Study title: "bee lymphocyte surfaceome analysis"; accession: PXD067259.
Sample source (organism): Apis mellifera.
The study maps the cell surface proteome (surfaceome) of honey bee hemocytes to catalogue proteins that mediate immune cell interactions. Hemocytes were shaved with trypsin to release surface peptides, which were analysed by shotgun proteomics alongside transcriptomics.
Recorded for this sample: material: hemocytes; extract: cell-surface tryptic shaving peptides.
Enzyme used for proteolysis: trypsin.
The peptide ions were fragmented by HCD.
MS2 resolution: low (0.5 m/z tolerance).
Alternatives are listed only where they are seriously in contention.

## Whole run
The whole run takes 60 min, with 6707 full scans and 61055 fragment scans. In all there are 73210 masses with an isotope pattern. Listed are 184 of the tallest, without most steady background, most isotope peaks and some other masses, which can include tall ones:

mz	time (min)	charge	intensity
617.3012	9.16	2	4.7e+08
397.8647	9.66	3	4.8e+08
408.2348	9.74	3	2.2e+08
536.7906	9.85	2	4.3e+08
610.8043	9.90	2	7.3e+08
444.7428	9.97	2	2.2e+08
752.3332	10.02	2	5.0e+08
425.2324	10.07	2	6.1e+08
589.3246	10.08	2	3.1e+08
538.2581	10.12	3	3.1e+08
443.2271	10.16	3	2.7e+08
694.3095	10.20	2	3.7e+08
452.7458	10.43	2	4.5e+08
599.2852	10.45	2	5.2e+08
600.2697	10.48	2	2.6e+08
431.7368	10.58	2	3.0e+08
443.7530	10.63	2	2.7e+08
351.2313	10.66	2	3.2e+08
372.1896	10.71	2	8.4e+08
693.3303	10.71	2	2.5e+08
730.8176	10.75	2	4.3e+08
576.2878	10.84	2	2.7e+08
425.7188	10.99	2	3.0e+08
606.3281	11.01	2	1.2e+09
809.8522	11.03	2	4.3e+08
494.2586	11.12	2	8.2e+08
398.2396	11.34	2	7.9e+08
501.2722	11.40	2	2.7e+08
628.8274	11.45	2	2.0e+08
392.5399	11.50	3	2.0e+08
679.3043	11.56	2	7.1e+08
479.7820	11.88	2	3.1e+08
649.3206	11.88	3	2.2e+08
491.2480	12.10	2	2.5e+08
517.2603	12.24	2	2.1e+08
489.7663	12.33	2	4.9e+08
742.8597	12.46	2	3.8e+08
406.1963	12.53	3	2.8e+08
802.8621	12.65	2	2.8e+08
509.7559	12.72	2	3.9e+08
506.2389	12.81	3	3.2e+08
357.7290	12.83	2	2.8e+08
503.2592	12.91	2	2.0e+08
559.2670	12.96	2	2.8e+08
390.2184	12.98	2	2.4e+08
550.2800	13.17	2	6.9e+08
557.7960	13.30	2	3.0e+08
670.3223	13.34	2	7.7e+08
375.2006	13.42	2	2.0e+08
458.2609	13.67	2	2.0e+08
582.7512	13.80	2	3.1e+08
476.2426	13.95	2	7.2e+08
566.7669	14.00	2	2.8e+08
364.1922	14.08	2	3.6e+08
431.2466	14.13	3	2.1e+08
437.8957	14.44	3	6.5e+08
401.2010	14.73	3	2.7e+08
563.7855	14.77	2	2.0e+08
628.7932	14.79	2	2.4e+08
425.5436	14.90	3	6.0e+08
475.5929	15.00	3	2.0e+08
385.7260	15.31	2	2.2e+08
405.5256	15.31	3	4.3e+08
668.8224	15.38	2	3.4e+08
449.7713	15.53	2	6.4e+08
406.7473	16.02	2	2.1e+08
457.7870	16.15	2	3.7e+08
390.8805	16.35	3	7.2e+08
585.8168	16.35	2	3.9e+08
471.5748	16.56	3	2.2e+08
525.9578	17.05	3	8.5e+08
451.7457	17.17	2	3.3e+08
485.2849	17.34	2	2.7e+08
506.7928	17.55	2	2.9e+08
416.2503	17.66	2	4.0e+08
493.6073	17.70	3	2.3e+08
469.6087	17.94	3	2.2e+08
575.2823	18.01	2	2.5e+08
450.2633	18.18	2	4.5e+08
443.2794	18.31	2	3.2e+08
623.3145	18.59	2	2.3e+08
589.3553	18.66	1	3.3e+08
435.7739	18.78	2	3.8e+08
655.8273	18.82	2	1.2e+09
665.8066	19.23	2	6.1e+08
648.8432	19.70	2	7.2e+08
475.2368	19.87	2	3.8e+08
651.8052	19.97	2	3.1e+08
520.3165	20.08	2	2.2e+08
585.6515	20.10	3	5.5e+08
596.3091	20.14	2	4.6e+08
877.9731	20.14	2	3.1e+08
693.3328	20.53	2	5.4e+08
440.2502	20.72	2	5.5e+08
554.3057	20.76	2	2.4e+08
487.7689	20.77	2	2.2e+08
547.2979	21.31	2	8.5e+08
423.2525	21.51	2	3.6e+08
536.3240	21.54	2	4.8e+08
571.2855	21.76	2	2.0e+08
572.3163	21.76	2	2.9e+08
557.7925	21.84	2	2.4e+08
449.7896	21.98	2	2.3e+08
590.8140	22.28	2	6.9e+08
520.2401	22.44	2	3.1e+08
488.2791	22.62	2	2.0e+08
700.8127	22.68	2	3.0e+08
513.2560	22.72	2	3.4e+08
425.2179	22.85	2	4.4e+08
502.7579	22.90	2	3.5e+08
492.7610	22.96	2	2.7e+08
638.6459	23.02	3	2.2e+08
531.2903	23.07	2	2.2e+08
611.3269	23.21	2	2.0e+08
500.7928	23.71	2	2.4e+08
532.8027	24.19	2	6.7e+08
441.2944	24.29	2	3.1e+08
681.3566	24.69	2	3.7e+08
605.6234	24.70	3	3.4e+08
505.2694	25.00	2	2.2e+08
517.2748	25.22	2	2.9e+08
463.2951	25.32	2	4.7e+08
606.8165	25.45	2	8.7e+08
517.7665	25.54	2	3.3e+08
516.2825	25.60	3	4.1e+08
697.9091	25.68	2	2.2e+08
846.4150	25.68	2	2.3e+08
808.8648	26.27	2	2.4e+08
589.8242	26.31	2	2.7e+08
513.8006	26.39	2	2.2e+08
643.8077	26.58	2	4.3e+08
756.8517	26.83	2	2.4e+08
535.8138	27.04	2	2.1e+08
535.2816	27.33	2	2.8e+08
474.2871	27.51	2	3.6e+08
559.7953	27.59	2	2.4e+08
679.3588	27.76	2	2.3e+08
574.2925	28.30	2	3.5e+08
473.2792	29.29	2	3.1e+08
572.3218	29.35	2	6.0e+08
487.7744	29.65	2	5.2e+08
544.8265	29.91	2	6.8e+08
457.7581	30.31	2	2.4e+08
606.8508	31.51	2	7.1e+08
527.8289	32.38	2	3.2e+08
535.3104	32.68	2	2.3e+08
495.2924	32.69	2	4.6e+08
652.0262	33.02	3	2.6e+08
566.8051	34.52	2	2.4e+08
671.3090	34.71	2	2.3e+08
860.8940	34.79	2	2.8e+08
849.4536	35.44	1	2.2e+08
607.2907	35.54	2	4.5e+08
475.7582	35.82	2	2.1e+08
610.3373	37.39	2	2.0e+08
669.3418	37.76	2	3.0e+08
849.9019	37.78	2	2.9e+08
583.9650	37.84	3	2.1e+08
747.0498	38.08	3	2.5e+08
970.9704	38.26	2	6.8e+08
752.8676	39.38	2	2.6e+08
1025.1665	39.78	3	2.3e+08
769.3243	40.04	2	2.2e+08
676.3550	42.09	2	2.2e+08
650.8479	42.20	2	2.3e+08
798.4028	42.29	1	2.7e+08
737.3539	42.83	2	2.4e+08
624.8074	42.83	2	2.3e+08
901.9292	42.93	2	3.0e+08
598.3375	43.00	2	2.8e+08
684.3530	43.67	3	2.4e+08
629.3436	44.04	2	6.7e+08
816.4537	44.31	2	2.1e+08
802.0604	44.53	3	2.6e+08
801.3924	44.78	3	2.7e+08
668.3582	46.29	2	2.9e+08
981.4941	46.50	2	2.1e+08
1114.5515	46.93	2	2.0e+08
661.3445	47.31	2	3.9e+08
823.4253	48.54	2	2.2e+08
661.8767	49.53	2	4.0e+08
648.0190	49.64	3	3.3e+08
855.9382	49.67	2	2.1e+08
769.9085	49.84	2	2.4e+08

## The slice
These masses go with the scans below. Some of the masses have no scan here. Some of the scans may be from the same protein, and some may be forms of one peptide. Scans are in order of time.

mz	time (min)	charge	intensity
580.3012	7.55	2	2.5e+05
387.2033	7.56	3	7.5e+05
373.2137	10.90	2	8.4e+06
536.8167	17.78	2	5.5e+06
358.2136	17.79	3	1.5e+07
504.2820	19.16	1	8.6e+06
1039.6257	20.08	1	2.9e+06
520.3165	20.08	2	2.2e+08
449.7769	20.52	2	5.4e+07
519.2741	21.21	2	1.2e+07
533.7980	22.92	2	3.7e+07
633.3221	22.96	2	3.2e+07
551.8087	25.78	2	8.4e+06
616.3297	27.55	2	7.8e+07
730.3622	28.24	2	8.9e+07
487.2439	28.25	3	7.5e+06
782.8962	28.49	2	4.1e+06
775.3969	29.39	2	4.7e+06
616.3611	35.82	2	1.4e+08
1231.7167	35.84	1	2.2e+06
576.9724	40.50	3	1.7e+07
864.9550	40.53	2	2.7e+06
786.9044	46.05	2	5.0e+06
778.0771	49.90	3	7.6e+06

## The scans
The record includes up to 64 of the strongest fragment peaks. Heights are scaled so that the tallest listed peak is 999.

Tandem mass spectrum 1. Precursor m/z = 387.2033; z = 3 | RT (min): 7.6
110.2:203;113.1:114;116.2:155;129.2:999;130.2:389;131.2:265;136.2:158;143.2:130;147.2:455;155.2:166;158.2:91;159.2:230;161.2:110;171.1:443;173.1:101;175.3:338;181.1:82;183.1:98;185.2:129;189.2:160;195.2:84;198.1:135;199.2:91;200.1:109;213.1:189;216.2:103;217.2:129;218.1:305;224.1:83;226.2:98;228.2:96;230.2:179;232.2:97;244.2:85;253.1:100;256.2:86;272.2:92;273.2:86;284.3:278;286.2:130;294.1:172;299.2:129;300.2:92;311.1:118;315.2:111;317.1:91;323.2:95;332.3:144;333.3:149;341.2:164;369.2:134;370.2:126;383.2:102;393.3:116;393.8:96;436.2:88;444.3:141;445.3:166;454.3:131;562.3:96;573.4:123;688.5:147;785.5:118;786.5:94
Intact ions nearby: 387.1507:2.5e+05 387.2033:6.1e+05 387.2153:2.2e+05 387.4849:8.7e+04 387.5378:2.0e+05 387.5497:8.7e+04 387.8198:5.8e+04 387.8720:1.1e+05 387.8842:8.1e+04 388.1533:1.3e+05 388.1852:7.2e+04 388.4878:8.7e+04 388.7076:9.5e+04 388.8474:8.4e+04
Assigned peaks: y1-H2O 129.2 | y1 147.2 | b2 159.2 | y2 218.1 | a3 232.2 | y3-NH3 315.2 | y3 332.3 | y7 2+ 393.3 | y4 445.3 | y5 573.4 | y6 688.5 | y7 785.5
Proposed peptide: ASTDPDKLNAK
Confidence: 0.99
From: Apolipophorins (LOC408961, A0A7M7SQ18)

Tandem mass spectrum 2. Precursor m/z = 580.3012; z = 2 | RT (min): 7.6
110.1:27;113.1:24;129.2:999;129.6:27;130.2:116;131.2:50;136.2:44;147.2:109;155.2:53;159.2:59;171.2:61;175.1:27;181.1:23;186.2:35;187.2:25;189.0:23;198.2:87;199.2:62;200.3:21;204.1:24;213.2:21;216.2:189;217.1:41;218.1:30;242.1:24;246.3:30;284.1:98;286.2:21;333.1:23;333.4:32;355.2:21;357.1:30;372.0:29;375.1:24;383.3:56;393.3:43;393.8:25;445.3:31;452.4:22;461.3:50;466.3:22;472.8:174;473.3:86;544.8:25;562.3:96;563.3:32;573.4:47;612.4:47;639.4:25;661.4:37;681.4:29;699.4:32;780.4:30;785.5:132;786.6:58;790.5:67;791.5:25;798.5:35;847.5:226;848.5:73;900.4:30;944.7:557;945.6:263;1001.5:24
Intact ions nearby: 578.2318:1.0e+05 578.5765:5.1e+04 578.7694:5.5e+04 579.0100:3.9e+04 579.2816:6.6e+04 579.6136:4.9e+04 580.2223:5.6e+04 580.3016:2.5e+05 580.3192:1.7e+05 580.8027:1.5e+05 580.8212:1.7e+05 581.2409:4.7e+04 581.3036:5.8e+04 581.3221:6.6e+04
Same neutral mass as scan 1, at another charge and at about the same time. Shared peaks include that scan's b2, y1, y4, y5 and y7.
Assigned peaks: y1-H2O 129.2 | y1 147.2 | b2 159.2 | b3-H2O 242.1 | b4-H2O 357.1 | b4 375.1 | y4 445.3 | y5 573.4 | y7 785.5 | y7 isotope 786.6 | y8 900.4 | y9 1001.5
Proposed peptide: ASTDPDKLNAK
Confidence: 0.90
From: Apolipophorins (LOC408961, A0A7M7SQ18)

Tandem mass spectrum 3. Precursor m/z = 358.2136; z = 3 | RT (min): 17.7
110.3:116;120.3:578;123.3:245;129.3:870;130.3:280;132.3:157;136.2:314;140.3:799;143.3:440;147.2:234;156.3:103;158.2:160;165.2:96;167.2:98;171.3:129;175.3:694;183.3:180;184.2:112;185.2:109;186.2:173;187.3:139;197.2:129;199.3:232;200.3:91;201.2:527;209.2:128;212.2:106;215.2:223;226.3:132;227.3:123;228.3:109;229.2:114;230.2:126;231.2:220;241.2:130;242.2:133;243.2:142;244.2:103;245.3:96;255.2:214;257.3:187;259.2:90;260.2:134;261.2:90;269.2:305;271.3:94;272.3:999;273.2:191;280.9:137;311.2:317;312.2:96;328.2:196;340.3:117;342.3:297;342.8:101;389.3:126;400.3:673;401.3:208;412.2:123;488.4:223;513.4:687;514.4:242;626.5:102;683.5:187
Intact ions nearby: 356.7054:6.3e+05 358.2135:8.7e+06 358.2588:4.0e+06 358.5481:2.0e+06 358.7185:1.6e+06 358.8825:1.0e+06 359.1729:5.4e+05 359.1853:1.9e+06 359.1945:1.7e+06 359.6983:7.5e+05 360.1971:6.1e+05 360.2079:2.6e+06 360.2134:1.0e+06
Assigned peaks: imm. F 120.3 | y1 175.3 | a2 or b4-H2O 2+ 215.2 | b2 243.2 | y4 2+ 257.3 | y2 272.3 | b5 2+ 280.9 | y6 2+ 342.3 | y3 400.3 | y4 513.4 | y4 isotope 514.4 | y5 626.5 | y6 683.5
Proposed peptide: NQFGLIKPR
Confidence: 0.99
From: Apolipophorins (LOC408961, A0A7M7SQ18)

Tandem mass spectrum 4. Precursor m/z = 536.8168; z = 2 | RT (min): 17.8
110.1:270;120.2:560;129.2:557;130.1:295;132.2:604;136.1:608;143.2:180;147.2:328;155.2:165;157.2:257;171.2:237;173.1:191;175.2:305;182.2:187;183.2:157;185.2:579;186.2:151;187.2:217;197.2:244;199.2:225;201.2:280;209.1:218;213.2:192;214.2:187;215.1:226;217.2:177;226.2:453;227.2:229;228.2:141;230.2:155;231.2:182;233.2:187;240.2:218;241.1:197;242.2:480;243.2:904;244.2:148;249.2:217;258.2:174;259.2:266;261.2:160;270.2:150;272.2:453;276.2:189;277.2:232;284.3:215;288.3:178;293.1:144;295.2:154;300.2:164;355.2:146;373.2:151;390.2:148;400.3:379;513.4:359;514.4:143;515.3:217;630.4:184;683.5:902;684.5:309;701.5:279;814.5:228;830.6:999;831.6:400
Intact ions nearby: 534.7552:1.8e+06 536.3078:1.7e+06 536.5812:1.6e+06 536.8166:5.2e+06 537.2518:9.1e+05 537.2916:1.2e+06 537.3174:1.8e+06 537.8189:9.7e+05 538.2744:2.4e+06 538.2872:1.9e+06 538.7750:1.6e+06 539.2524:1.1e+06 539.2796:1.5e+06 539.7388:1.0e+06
Same neutral mass as scan 3, at another charge and at about the same time. Recurring here: that scan's b2, y1, y2, y3, y4 and y6.
Assigned peaks: imm. F 120.2 | y1-H2O 157.2 | y1 175.2 | a2 215.1 | b2-NH3 226.2 | b2 243.2 | y2 272.2 | b3-NH3 373.2 | b3 390.2 | y3 400.3 | y4 513.4 | y4 isotope 514.4 | y6 683.5 | y6 isotope 684.5 | y7 830.6 | y7 isotope 831.6
Proposed peptide: NQFGLIKPR
Confidence: 0.99
From: Apolipophorins (LOC408961, A0A7M7SQ18)

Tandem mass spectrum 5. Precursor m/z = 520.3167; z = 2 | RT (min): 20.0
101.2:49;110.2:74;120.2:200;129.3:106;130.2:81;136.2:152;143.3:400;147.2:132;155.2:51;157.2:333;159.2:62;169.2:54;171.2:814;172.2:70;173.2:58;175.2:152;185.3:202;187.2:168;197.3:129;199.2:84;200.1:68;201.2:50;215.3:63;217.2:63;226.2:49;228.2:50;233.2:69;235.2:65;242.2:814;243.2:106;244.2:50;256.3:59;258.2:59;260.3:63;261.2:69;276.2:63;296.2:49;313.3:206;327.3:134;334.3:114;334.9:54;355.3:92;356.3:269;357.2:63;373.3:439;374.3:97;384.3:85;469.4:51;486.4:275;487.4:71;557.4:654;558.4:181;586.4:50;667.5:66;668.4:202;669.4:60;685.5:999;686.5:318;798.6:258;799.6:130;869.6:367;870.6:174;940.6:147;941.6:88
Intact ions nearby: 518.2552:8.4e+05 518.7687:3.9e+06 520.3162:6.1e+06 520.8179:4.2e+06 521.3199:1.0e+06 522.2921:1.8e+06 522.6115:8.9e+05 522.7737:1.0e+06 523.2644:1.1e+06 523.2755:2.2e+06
Assigned peaks: a2 143.3 | y1-H2O 157.2 | b2 171.2 | y1 175.2 | b3 242.2 | y2-H2O 258.2 | y2 276.2 | a4 327.3 | b4 355.3 | y3-NH3 356.3 | y3-NH3 isotope 357.2 | y3 373.3 | y3 isotope 374.3 | y4-NH3 469.4 | y4 486.4 | y4 isotope 487.4 | y5 557.4 | y5 isotope 558.4 | y6-NH3 668.4 | y6-NH3 isotope 669.4 | y6 685.5 | y6 isotope 686.5 | y7 798.6 | y7 isotope 799.6 | y8 869.6 | y8 isotope 870.6 | y9 940.6 | y9 isotope 941.6
Proposed peptide: VAAIQALPTR
Confidence: 0.99
From: Apolipophorins (LOC408961, A0A7M7SQ18)

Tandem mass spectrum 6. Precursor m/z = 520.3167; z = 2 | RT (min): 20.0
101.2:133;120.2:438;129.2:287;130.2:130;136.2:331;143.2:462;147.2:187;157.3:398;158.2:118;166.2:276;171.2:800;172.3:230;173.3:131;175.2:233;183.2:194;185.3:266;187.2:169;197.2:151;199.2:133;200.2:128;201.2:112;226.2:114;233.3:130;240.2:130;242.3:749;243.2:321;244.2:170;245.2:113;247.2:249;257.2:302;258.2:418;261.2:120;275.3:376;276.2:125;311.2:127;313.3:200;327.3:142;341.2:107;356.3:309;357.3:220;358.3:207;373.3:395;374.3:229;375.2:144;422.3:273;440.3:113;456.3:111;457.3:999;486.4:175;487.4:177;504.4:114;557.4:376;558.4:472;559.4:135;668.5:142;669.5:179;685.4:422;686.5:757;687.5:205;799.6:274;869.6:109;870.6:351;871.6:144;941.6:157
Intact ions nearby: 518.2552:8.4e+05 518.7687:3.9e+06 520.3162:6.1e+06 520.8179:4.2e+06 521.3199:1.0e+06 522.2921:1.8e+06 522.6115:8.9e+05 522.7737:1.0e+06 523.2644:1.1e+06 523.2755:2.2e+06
The same precursor as scan 5 and at about the same time. The peaks in common include that scan's b2, b3, y1, y3, y4, y5, y6 and y8.
Assigned peaks: a2 143.2 | y1-H2O 157.3 | b2 171.2 | y1 175.2 | b3 242.3 | a4 327.3 | y3-NH3 356.3 | y3 373.3 | y4 486.4 | y5 557.4 | y6-NH3 668.5 | y6 685.4 | y8 869.6
Proposed peptide: VAAIQALPTR
Confidence: 0.99
From: Apolipophorins (LOC408961, A0A7M7SQ18)

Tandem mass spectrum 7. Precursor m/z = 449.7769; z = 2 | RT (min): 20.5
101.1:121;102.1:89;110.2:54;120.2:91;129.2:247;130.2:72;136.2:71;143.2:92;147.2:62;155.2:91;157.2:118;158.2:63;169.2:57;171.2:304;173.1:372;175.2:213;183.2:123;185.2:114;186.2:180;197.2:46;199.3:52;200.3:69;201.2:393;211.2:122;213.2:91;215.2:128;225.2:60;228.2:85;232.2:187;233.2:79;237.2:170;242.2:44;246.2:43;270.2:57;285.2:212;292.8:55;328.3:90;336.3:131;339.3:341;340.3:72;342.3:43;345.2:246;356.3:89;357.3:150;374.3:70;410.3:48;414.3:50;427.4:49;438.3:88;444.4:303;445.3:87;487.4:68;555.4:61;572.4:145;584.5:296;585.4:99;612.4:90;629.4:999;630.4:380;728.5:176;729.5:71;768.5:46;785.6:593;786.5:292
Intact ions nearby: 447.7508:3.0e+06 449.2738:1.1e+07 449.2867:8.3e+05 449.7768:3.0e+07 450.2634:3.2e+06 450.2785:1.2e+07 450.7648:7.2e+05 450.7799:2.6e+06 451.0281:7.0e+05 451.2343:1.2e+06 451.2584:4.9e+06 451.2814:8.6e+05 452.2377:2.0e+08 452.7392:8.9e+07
Assigned peaks: a2 143.2 | y1-H2O 157.2 | b2 171.2 | y1 175.2 | y2-NH3 215.2 | y2 232.2 | a3 242.2 | b3 270.2 | y3-NH3 328.3 | y3 345.2 | b5-NH3 438.3 | y4 444.4 | y4 isotope 445.3 | y5-NH3 555.4 | y5 572.4 | y6-NH3 612.4 | y6 629.4 | y6 isotope 630.4 | y7 728.5 | y7 isotope 729.5 | y8-NH3 768.5 | y8 785.6 | y8 isotope 786.5
Proposed peptide: LGVGQVIGR
Confidence: 0.99
From: Apolipophorins (LOC408961, A0A7M7SQ18)

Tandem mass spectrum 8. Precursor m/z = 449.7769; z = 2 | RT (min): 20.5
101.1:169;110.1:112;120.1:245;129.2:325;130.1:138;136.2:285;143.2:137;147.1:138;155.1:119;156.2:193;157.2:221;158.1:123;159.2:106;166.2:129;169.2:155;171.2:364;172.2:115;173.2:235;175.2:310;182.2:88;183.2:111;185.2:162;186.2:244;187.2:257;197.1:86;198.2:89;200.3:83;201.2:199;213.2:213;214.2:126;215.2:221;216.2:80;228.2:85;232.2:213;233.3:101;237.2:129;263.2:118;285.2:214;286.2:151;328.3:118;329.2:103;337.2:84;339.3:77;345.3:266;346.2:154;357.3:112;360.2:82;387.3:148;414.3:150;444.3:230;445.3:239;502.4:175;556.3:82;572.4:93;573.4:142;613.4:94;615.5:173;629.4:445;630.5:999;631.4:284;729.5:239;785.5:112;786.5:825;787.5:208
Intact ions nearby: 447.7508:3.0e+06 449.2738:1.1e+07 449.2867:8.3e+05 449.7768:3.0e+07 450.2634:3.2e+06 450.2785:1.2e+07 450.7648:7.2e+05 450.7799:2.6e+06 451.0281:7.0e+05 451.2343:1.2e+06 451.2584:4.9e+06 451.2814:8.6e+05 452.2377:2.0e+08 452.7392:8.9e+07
The same precursor as scan 7 and at about the same time. Shared peaks include scan 7's b2, y1, y2, y3, y4, y5, y6 and y8.
Assigned peaks: a2 143.2 | y1-H2O 157.2 | b2 171.2 | y1 175.2 | y2-NH3 215.2 | y2 232.2 | y3-NH3 328.3 | y3 345.3 | y4 444.3 | y5 572.4 | y6 629.4 | y8 785.5
Proposed peptide: LGVGQVIGR
Confidence: 0.99
From: Apolipophorins (LOC408961, A0A7M7SQ18)

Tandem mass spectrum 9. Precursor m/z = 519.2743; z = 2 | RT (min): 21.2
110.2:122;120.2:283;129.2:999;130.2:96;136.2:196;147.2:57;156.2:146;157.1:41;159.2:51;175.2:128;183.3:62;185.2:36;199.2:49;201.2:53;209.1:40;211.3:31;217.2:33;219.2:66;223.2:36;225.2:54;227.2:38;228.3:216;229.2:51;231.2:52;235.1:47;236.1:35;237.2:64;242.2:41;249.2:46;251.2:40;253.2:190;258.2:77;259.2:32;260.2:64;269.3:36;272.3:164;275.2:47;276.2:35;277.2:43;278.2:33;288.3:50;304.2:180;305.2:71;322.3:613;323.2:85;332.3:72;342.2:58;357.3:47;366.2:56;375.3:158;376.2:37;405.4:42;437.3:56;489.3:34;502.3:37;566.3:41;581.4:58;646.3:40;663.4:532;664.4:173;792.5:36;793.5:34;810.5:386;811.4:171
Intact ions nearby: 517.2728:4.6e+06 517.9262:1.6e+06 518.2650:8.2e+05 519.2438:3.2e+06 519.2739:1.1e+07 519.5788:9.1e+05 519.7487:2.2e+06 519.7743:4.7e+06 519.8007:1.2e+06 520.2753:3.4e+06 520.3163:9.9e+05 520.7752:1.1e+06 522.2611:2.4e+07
Assigned peaks: imm. F 120.2 | y1 175.2 | b2-NH3 211.3 | b2 228.3 | y2-H2O 304.2 | y2 322.3 | b3-H2O 357.3 | b3 375.3 | b3 isotope 376.2 | y3 437.3 | y4 566.3 | y5-NH3 646.3 | y5 663.4 | y5 isotope 664.4 | y6-H2O 792.5 | y6 810.5 | y6 isotope 811.4
Proposed peptide: VKFPEDFR
Confidence: 0.99
From: Apolipophorins (LOC408961, A0A7M7SQ18)

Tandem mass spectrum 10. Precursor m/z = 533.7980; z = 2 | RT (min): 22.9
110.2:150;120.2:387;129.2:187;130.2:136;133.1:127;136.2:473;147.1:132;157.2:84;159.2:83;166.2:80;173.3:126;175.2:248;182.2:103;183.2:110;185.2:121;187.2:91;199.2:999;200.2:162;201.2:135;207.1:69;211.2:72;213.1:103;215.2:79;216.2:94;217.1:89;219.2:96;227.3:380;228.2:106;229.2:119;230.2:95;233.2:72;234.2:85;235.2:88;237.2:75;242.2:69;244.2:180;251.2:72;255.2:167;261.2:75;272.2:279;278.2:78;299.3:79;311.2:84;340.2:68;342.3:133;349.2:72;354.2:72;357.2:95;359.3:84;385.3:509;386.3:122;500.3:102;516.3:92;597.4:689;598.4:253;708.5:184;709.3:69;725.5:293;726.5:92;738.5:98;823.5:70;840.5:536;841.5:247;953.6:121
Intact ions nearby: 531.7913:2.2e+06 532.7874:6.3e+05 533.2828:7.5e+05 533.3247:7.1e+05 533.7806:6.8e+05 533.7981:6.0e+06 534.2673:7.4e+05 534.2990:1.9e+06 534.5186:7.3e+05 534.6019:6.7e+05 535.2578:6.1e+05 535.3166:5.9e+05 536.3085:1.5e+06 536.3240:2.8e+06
Assigned peaks: y1-H2O 157.2 | y1 175.2 | a2 199.2 | b2 227.3 | y2-NH3 255.2 | y2 272.2 | y5 2+ 299.3 | b3 342.3 | y3 385.3 | y3 isotope 386.3 | y4 500.3 | y5 597.4 | y5 isotope 598.4 | y6-NH3 708.5 | y6-NH3 isotope 709.3 | y6 725.5 | y6 isotope 726.5 | y7-NH3 823.5 | y7 840.5 | y7 isotope 841.5 | y8 953.6
Proposed peptide: LLDQPDLPR
Confidence: 0.99
From: Apolipophorins (LOC408961, A0A7M7SQ18)

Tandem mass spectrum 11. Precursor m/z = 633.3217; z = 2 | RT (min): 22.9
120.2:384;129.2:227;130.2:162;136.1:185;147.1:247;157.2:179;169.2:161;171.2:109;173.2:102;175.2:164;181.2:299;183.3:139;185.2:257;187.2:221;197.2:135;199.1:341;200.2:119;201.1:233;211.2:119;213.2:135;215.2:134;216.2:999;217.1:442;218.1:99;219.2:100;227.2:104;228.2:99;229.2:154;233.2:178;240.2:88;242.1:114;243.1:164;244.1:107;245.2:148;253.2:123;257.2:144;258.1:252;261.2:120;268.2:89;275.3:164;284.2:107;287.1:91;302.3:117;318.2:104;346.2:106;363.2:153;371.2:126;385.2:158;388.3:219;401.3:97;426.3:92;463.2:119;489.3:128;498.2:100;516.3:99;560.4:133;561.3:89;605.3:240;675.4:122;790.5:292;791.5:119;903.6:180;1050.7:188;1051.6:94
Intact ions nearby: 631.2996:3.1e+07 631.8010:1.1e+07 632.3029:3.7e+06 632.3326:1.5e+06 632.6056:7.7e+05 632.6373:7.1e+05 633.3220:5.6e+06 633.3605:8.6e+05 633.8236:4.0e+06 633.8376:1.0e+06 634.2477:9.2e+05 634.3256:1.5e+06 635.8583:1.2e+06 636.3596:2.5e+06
Assigned peaks: imm. F 120.2 | y1-H2O 129.2 | y1 147.1 | b2-NH3 199.1 | b2 216.2 | y2-H2O 257.2 | y2 275.3 | b3-NH3 346.2 | b3 363.2 | y3 388.3 | y4 489.3 | y5 560.4 | y6 675.4 | y7 790.5 | y7 isotope 791.5 | y8 903.6 | y9 1050.7 | y9 isotope 1051.6
Proposed peptide: SQFLDDATLQK
Confidence: 0.99
From: Apolipophorins (LOC408961, A0A7M7SQ18)

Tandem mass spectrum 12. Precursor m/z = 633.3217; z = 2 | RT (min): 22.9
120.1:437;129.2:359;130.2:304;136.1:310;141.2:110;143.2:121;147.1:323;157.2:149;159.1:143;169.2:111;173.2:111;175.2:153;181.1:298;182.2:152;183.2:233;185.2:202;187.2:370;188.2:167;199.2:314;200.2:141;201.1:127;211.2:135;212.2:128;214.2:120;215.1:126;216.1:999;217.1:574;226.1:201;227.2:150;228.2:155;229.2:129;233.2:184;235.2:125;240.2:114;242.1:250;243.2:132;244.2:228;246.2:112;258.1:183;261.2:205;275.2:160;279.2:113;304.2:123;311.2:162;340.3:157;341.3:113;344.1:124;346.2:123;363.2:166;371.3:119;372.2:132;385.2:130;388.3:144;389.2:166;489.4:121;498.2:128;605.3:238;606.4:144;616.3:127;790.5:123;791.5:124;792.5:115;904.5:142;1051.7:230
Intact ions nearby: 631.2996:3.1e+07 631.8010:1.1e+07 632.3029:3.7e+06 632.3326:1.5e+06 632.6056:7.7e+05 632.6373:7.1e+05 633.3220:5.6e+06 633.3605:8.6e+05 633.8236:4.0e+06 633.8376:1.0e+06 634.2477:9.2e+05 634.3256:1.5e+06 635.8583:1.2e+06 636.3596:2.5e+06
Same precursor as scan 11 and at about the same time. Shared peaks include that scan's b2, b3, y1, y2, y3, y4 and y7.
Assigned peaks: imm. F 120.1 | y1-H2O 129.2 | y1 147.1 | b2-NH3 199.2 | b2 216.1 | y2-NH3 258.1 | y2 275.2 | b3-NH3 346.2 | b3 363.2 | y3-NH3 371.3 | y3 388.3 | y4 489.4 | y7 790.5
Proposed peptide: SQFLDDATLQK
Confidence: 0.99
From: Apolipophorins (LOC408961, A0A7M7SQ18)

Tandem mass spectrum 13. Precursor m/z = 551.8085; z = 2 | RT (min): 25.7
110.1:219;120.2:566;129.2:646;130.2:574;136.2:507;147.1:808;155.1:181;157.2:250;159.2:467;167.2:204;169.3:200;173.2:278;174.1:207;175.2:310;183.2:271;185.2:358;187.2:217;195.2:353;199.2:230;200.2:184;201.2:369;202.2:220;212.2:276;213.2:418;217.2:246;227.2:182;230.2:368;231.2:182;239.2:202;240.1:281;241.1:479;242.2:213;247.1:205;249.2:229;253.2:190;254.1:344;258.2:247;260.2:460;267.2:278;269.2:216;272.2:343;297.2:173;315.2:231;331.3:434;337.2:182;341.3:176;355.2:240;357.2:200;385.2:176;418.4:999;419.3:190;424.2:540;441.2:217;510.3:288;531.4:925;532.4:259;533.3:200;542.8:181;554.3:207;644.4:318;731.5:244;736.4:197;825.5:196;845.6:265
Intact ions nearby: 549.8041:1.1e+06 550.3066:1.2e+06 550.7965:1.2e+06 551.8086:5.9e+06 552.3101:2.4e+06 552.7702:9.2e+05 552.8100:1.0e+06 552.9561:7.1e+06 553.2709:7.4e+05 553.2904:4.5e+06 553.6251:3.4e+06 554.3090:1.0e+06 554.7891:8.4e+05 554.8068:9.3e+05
Assigned peaks: y1-H2O 129.2 | y1 147.1 | a2 230.2 | b2-H2O 240.1 | b2-NH3 241.1 | b2 258.2 | y2 260.2 | y3 331.3 | b3-NH3 355.2 | y4 418.4 | y4 isotope 419.3 | b4-H2O 441.2 | y5 531.4 | y5 isotope 532.4 | p-H2O 2+ 542.8 | b5-H2O 554.3 | y6 644.4 | y7 731.5 | b8-H2O 825.5 | y8 845.6
Proposed peptide: QENSIISALK
Confidence: 0.99
From: Apolipophorins (LOC408961, A0A7M7SQ18)

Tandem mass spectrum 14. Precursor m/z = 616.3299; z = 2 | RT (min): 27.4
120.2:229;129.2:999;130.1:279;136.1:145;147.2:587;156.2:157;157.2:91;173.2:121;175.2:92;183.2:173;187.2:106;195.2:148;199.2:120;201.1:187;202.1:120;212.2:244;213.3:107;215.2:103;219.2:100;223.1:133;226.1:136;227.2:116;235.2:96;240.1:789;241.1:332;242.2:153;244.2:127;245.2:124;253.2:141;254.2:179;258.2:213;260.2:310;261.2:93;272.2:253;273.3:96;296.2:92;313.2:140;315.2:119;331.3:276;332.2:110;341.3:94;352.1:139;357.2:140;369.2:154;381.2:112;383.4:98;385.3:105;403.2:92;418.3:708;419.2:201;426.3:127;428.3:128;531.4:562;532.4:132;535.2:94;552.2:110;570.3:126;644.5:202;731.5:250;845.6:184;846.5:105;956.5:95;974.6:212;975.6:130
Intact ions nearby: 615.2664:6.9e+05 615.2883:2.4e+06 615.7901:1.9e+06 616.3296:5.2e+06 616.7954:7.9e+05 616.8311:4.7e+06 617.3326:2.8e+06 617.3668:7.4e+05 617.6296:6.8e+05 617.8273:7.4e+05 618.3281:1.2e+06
Against scan 13, the neutral mass is about 129.04 Da heavier. Shared peaks include that scan's y1, y2, y3, y4, y5, y6, y7 and y8.
Assigned peaks: y1-H2O 129.2 | y1 147.2 | b2-H2O 240.1 | b2 258.2 | y2 260.2 | y3 331.3 | b3-H2O 369.2 | y4 418.3 | y4 isotope 419.2 | y5 531.4 | y5 isotope 532.4 | b5-H2O 570.3 | y6 644.5 | y7 731.5 | y8 845.6 | y8 isotope 846.5 | y9 974.6 | y9 isotope 975.6
Proposed peptide: EQENSIISALK
Confidence: 0.99
From: Apolipophorins (LOC408961, A0A7M7SQ18)

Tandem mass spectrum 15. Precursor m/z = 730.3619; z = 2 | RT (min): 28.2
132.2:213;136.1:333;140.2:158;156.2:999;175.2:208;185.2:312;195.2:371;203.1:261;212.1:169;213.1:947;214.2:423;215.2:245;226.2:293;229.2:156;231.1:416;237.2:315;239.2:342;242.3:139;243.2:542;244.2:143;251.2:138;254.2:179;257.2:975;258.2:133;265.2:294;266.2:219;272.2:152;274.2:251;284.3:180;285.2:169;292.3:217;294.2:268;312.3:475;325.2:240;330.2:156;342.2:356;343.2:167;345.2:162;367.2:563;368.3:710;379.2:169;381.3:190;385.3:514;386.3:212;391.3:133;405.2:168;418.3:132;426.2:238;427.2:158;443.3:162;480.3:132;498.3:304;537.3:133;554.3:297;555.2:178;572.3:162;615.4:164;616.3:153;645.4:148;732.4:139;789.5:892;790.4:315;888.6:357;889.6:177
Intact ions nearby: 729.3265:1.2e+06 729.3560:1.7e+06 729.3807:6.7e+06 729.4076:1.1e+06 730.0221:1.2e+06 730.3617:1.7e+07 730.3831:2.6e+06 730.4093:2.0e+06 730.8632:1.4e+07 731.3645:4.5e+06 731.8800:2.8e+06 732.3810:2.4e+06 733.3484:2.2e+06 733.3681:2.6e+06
Assigned peaks: y1 156.2 | a2 203.1 | b2-H2O 213.1 | b2 231.1 | y2 257.2 | b3-H2O 312.3 | b3 330.2 | y3 385.3 | b4-H2O 426.2 | y4-H2O 480.3 | y4 498.3 | b5-H2O 554.3 | b5 572.3 | y11 2+ 615.4 | y5 645.4 | y6 732.4 | y7 789.5 | y7 isotope 790.4 | y8 888.6 | y8 isotope 889.6
Proposed peptide: ETVNQVGSFIQTH
Confidence: 0.99
From: Apolipophorins (LOC408961, A0A7M7SQ18)

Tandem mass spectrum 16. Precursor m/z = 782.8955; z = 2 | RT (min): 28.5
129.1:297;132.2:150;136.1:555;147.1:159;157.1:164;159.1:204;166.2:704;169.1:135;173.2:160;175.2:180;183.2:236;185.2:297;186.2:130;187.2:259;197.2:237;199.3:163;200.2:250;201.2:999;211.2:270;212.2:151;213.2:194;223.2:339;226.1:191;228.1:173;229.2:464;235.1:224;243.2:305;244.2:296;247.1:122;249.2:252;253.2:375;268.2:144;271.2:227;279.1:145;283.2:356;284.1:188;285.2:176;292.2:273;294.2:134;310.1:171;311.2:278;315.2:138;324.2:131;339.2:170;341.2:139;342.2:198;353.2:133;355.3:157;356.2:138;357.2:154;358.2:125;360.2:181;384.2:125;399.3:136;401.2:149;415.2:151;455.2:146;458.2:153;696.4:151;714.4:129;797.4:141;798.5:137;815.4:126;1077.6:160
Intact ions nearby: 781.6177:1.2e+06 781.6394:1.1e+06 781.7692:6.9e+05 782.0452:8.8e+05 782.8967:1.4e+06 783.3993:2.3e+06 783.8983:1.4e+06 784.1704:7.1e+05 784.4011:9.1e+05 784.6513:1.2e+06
Assigned peaks: y1 166.2 | a2 201.2 | b2-H2O 211.2 | b2 229.2 | y2-H2O 235.1 | y2 253.2 | y3-H2O 292.2 | y3 310.1 | b3-H2O 324.2 | b3 342.2 | b6-H2O 696.4 | b6 714.4 | b7-H2O 797.4 | b7 815.4
Proposed peptide: EVLDKETVNQVGSF
Confidence: 0.99
From: Apolipophorins (LOC408961, A0A7M7SQ18)

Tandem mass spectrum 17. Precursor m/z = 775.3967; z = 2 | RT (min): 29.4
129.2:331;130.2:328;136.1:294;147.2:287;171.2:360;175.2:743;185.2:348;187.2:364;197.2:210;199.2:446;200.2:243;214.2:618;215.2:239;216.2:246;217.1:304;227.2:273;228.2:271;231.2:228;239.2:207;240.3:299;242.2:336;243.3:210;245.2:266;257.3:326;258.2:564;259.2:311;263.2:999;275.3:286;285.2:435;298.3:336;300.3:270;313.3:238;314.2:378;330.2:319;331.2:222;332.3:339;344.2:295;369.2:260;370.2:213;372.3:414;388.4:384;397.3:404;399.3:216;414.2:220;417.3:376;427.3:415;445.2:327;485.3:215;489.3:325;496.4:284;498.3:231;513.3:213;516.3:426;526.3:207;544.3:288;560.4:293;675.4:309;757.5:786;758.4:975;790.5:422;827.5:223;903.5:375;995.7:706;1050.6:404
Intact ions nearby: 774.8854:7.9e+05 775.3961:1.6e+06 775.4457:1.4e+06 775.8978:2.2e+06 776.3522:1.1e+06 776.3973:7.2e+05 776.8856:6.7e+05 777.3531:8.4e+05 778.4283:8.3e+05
Compared with scan 11, this peptide measures about 284.15 Da heavier. The peaks in common include that scan's y2, y3, y4, y5, y6, y7, y8 and y9.
Assigned peaks: y1-H2O 129.2 | y1 147.2 | b2 171.2 | a3 257.3 | y2 275.3 | b3 285.2 | a4 344.2 | b4 372.3 | y3 388.4 | y4 489.3 | y5 560.4 | y6 675.4 | y7 790.5 | y8 903.5 | y9 1050.6
Proposed peptide: LGNSQFLDDATLQK
Confidence: 0.99
From: Apolipophorins (LOC408961, A0A7M7SQ18)

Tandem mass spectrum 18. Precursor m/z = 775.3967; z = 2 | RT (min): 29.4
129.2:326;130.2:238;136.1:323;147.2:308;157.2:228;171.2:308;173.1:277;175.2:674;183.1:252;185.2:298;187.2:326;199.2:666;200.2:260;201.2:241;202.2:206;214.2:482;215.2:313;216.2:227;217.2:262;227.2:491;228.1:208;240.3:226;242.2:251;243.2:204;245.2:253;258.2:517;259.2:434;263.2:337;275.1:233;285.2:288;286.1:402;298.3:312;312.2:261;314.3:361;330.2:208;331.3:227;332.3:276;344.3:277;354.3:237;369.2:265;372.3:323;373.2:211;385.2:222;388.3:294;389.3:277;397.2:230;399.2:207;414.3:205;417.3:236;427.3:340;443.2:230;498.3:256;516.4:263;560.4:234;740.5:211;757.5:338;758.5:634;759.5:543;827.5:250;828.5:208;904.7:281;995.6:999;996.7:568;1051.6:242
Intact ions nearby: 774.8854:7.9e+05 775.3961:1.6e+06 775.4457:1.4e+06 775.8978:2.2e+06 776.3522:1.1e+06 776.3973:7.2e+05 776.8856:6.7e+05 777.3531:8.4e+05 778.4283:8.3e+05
Same precursor as scan 17 and at about the same time. Recurring here: that scan's b2, b3, b4, y1, y2, y3 and y5.
Assigned peaks: y1-H2O 129.2 | y1 147.2 | b2 171.2 | y2 275.1 | b3 285.2 | a4 344.3 | b4-H2O 354.3 | b4 372.3 | y3 388.3 | y5 560.4
Proposed peptide: LGNSQFLDDATLQK
Confidence: 0.90
From: Apolipophorins (LOC408961, A0A7M7SQ18)

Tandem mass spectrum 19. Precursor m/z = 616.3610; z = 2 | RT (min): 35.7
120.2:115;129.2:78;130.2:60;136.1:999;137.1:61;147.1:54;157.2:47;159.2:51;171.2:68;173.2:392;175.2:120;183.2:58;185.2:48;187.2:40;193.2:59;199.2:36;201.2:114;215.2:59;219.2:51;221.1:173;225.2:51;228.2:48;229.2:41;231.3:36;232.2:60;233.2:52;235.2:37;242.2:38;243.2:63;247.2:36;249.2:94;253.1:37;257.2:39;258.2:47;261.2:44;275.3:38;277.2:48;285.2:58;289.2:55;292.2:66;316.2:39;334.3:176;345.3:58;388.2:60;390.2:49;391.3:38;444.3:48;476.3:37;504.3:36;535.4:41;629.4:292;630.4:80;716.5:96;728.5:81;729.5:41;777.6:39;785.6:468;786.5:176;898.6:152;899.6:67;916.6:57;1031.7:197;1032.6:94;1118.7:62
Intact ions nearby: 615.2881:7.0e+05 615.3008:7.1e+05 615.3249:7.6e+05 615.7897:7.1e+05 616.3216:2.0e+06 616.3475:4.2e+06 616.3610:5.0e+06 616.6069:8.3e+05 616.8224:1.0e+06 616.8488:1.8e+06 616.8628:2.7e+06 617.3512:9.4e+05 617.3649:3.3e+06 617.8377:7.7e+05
Compared with scan 7, the neutral mass is about 333.17 Da heavier. The peaks in common include that scan's b2, y1, y2, y3, y4, y6, y7 and y8.
Assigned peaks: imm. Y 136.1 | y1-H2O 157.2 | b2 171.2 | y1 175.2 | y2-NH3 215.2 | y2 232.2 | b3-H2O 316.2 | b3 334.3 | y3 345.3 | y4 444.3 | a5 476.3 | b5 504.3 | y6 629.4 | y6 isotope 630.4 | y7 728.5 | y7 isotope 729.5 | y8 785.6 | y8 isotope 786.5 | y9 898.6 | y9 isotope 899.6 | y11 1118.7
Proposed peptide: LGYLGVGQVIGR
Confidence: 0.99
From: Apolipophorins (LOC408961, A0A7M7SQ18)

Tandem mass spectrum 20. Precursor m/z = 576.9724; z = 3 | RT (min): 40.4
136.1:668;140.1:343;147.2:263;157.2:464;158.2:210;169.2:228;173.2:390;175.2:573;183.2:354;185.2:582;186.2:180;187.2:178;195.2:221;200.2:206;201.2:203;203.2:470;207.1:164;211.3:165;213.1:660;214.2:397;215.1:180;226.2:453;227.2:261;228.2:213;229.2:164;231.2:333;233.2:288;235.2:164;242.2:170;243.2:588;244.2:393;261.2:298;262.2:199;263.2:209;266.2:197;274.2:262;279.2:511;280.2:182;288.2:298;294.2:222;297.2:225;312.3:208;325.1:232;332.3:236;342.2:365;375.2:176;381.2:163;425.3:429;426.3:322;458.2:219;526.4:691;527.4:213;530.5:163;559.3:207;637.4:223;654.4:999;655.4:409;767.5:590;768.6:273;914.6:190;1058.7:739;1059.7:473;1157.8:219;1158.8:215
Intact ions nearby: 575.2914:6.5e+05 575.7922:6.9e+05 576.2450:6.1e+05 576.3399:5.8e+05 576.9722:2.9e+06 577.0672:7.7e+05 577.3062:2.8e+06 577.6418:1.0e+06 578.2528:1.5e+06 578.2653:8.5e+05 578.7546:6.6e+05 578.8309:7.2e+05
Against scan 15, the neutral mass is about 269.19 Da heavier. Shared peaks include scan 15's b2. Shifted by that mass: that scan's y1 to 425.3 (y3 here), y2 to 526.4 (y4 here), y3 to 654.4 (y5 here), y4 to 767.5 (y6 here), y5 to 914.6 (y7 here).
Assigned peaks: y1-H2O 157.2 | y1 175.2 | a2 203.2 | b2-H2O or y3 2+ 213.1 | b2 231.2 | y2 288.2 | b3-H2O 312.3 | y3 425.3 | y7 2+ 458.2 | y4 526.4 | y4 isotope 527.4 | y5-NH3 637.4 | y5 654.4 | y5 isotope 655.4 | y6 767.5 | y6 isotope 768.6 | y7 914.6 | y9 1058.7 | y9 isotope 1059.7 | y10 1157.8
Proposed peptide: ETVNQVGSFIQTHLR
Confidence: 0.99
From: Apolipophorins (LOC408961, A0A7M7SQ18)

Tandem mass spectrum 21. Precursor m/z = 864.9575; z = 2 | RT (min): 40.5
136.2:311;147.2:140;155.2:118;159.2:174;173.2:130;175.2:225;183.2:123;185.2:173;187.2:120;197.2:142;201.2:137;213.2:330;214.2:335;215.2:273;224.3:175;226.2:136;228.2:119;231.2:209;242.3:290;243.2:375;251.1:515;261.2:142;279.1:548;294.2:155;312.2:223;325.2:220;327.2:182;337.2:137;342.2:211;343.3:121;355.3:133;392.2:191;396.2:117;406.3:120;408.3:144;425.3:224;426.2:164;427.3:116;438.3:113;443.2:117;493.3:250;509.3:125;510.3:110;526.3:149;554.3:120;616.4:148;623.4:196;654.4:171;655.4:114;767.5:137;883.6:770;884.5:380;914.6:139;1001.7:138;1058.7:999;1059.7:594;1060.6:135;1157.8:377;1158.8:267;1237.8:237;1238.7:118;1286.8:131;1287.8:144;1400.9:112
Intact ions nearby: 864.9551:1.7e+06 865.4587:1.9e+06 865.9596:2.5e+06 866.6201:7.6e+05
Same neutral mass as scan 20, in a different charge state and at about the same time. Recurring here: that scan's b2, y1, y3, y4, y6, y7, y9 and y10.
Assigned peaks: y1 175.2 | b2-H2O 213.2 | b2 231.2 | b3-H2O 312.2 | y3-NH3 408.3 | y3 425.3 | y4 526.3 | b5-H2O 554.3 | y5 or b6-NH3 654.4 | y6 767.5 | y7 914.6 | y8 1001.7 | y9 1058.7 | y9 isotope 1059.7 | y10 1157.8 | y10 isotope 1158.8 | b12-H2O 1286.8 | b12-NH3 1287.8
Proposed peptide: ETVNQVGSFIQTHLR
Confidence: 0.99
From: Apolipophorins (LOC408961, A0A7M7SQ18)

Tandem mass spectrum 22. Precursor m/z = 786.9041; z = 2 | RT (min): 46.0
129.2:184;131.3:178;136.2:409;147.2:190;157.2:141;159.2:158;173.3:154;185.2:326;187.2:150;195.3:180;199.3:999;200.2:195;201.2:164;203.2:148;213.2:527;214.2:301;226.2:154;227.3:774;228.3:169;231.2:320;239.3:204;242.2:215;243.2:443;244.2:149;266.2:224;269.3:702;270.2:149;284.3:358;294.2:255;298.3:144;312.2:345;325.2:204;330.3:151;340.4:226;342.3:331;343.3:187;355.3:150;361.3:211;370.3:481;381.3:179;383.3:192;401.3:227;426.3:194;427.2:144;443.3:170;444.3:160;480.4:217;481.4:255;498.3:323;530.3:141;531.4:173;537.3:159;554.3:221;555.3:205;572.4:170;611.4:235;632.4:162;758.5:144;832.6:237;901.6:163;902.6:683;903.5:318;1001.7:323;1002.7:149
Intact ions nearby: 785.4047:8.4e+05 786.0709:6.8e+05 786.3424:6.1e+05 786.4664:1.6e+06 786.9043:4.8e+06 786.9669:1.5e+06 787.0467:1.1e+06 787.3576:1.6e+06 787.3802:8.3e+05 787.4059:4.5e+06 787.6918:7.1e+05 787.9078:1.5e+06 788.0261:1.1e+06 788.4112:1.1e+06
Against scan 15, this peptide measures about 113.08 Da heavier. Recurring here: that scan's b2, b3 and b5. Moved by the same mass: scan 15's y1 to 269.3 (y2 here), y2 to 370.3 (y3 here), y3 to 498.3 (y4 here), y4 to 611.4 (y5 here), y5 to 758.5 (y6 here).
Assigned peaks: a2 203.2 | b2-H2O 213.2 | b2 231.2 | y2 269.3 | b3-H2O 312.2 | b3 330.3 | y3 370.3 | b4-H2O 426.3 | b4 444.3 | y4-H2O 480.4 | y4-NH3 481.4 | y4 498.3 | b5-H2O 554.3 | b5 572.4 | y5 611.4 | y6 758.5 | y8 902.6 | y8 isotope 903.5 | y9 1001.7 | y9 isotope 1002.7
Proposed peptide: ETVNQVGSFIQTHL
Confidence: 0.99
From: Apolipophorins (LOC408961, A0A7M7SQ18)

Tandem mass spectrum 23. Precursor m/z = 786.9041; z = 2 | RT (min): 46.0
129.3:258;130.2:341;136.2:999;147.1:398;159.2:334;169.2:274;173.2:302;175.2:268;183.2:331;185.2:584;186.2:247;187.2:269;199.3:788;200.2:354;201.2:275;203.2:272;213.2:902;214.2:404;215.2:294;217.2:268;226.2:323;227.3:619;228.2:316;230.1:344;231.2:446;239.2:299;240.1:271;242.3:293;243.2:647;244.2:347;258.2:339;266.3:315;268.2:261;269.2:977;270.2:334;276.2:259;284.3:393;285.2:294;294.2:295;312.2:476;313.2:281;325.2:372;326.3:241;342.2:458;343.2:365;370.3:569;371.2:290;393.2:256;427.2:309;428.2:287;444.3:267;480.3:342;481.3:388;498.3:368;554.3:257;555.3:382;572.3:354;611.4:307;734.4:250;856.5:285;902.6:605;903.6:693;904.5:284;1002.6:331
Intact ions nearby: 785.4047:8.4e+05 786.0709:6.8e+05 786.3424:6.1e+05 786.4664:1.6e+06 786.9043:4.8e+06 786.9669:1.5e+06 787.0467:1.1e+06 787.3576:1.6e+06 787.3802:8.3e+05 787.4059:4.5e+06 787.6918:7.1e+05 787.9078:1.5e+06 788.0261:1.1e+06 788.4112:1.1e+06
The same precursor as scan 22 and at about the same time. Recurring here: that scan's b2, b4, b5, y2, y3, y4, y5 and y8.
Assigned peaks: a2 203.2 | b2 231.2 | y2 269.2 | b3-H2O 312.2 | y3 370.3 | b4-NH3 427.2 | b4 444.3 | y4 498.3 | b5-H2O 554.3 | b5-NH3 555.3 | b5 572.3 | y5 611.4 | y8 902.6
Proposed peptide: ETVNQVGSFIQTHL
Confidence: 0.99
From: Apolipophorins (LOC408961, A0A7M7SQ18)

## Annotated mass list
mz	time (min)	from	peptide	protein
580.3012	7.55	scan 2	ASTDPDKLNAK	Apolipophorins (A0A7M7SQ18)
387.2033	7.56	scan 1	ASTDPDKLNAK	Apolipophorins (A0A7M7SQ18)
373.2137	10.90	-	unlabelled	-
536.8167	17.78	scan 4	NQFGLIKPR	Apolipophorins (A0A7M7SQ18)
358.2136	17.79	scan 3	NQFGLIKPR	Apolipophorins (A0A7M7SQ18)
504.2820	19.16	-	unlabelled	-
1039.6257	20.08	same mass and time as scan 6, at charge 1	VAAIQALPTR	Apolipophorins (A0A7M7SQ18)
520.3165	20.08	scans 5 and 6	VAAIQALPTR	Apolipophorins (A0A7M7SQ18)
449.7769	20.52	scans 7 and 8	LGVGQVIGR	Apolipophorins (A0A7M7SQ18)
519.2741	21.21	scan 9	VKFPEDFR	Apolipophorins (A0A7M7SQ18)
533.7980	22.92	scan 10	LLDQPDLPR	Apolipophorins (A0A7M7SQ18)
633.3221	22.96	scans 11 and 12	SQFLDDATLQK	Apolipophorins (A0A7M7SQ18)
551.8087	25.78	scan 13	QENSIISALK	Apolipophorins (A0A7M7SQ18)
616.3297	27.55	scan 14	EQENSIISALK	Apolipophorins (A0A7M7SQ18)
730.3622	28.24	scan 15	ETVNQVGSFIQTH	Apolipophorins (A0A7M7SQ18)
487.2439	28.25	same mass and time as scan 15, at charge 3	ETVNQVGSFIQTH	Apolipophorins (A0A7M7SQ18)
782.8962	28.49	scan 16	EVLDKETVNQVGSF	Apolipophorins (A0A7M7SQ18)
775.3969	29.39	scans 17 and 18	LGNSQFLDDATLQK	Apolipophorins (A0A7M7SQ18)
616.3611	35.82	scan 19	LGYLGVGQVIGR	Apolipophorins (A0A7M7SQ18)
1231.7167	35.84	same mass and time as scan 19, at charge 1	LGYLGVGQVIGR	Apolipophorins (A0A7M7SQ18)
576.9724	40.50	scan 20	ETVNQVGSFIQTHLR	Apolipophorins (A0A7M7SQ18)
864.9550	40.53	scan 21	ETVNQVGSFIQTHLR	Apolipophorins (A0A7M7SQ18)
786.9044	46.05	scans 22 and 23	ETVNQVGSFIQTHL	Apolipophorins (A0A7M7SQ18)
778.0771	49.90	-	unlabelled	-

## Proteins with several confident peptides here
- Scans 1, 2, 3, 4, 5, 6, 7, 8, 9, 10, 11, 12, 13, 14, 15, 16, 17, 18, 19, 20, 21, 22 and 23: 15 peptides of Apolipophorins (LOC408961, A0A7M7SQ18). These scans cover residues 408-428, 461-471, 473-486, 502-511, 555-574 and 578-605 of its 3382 residues.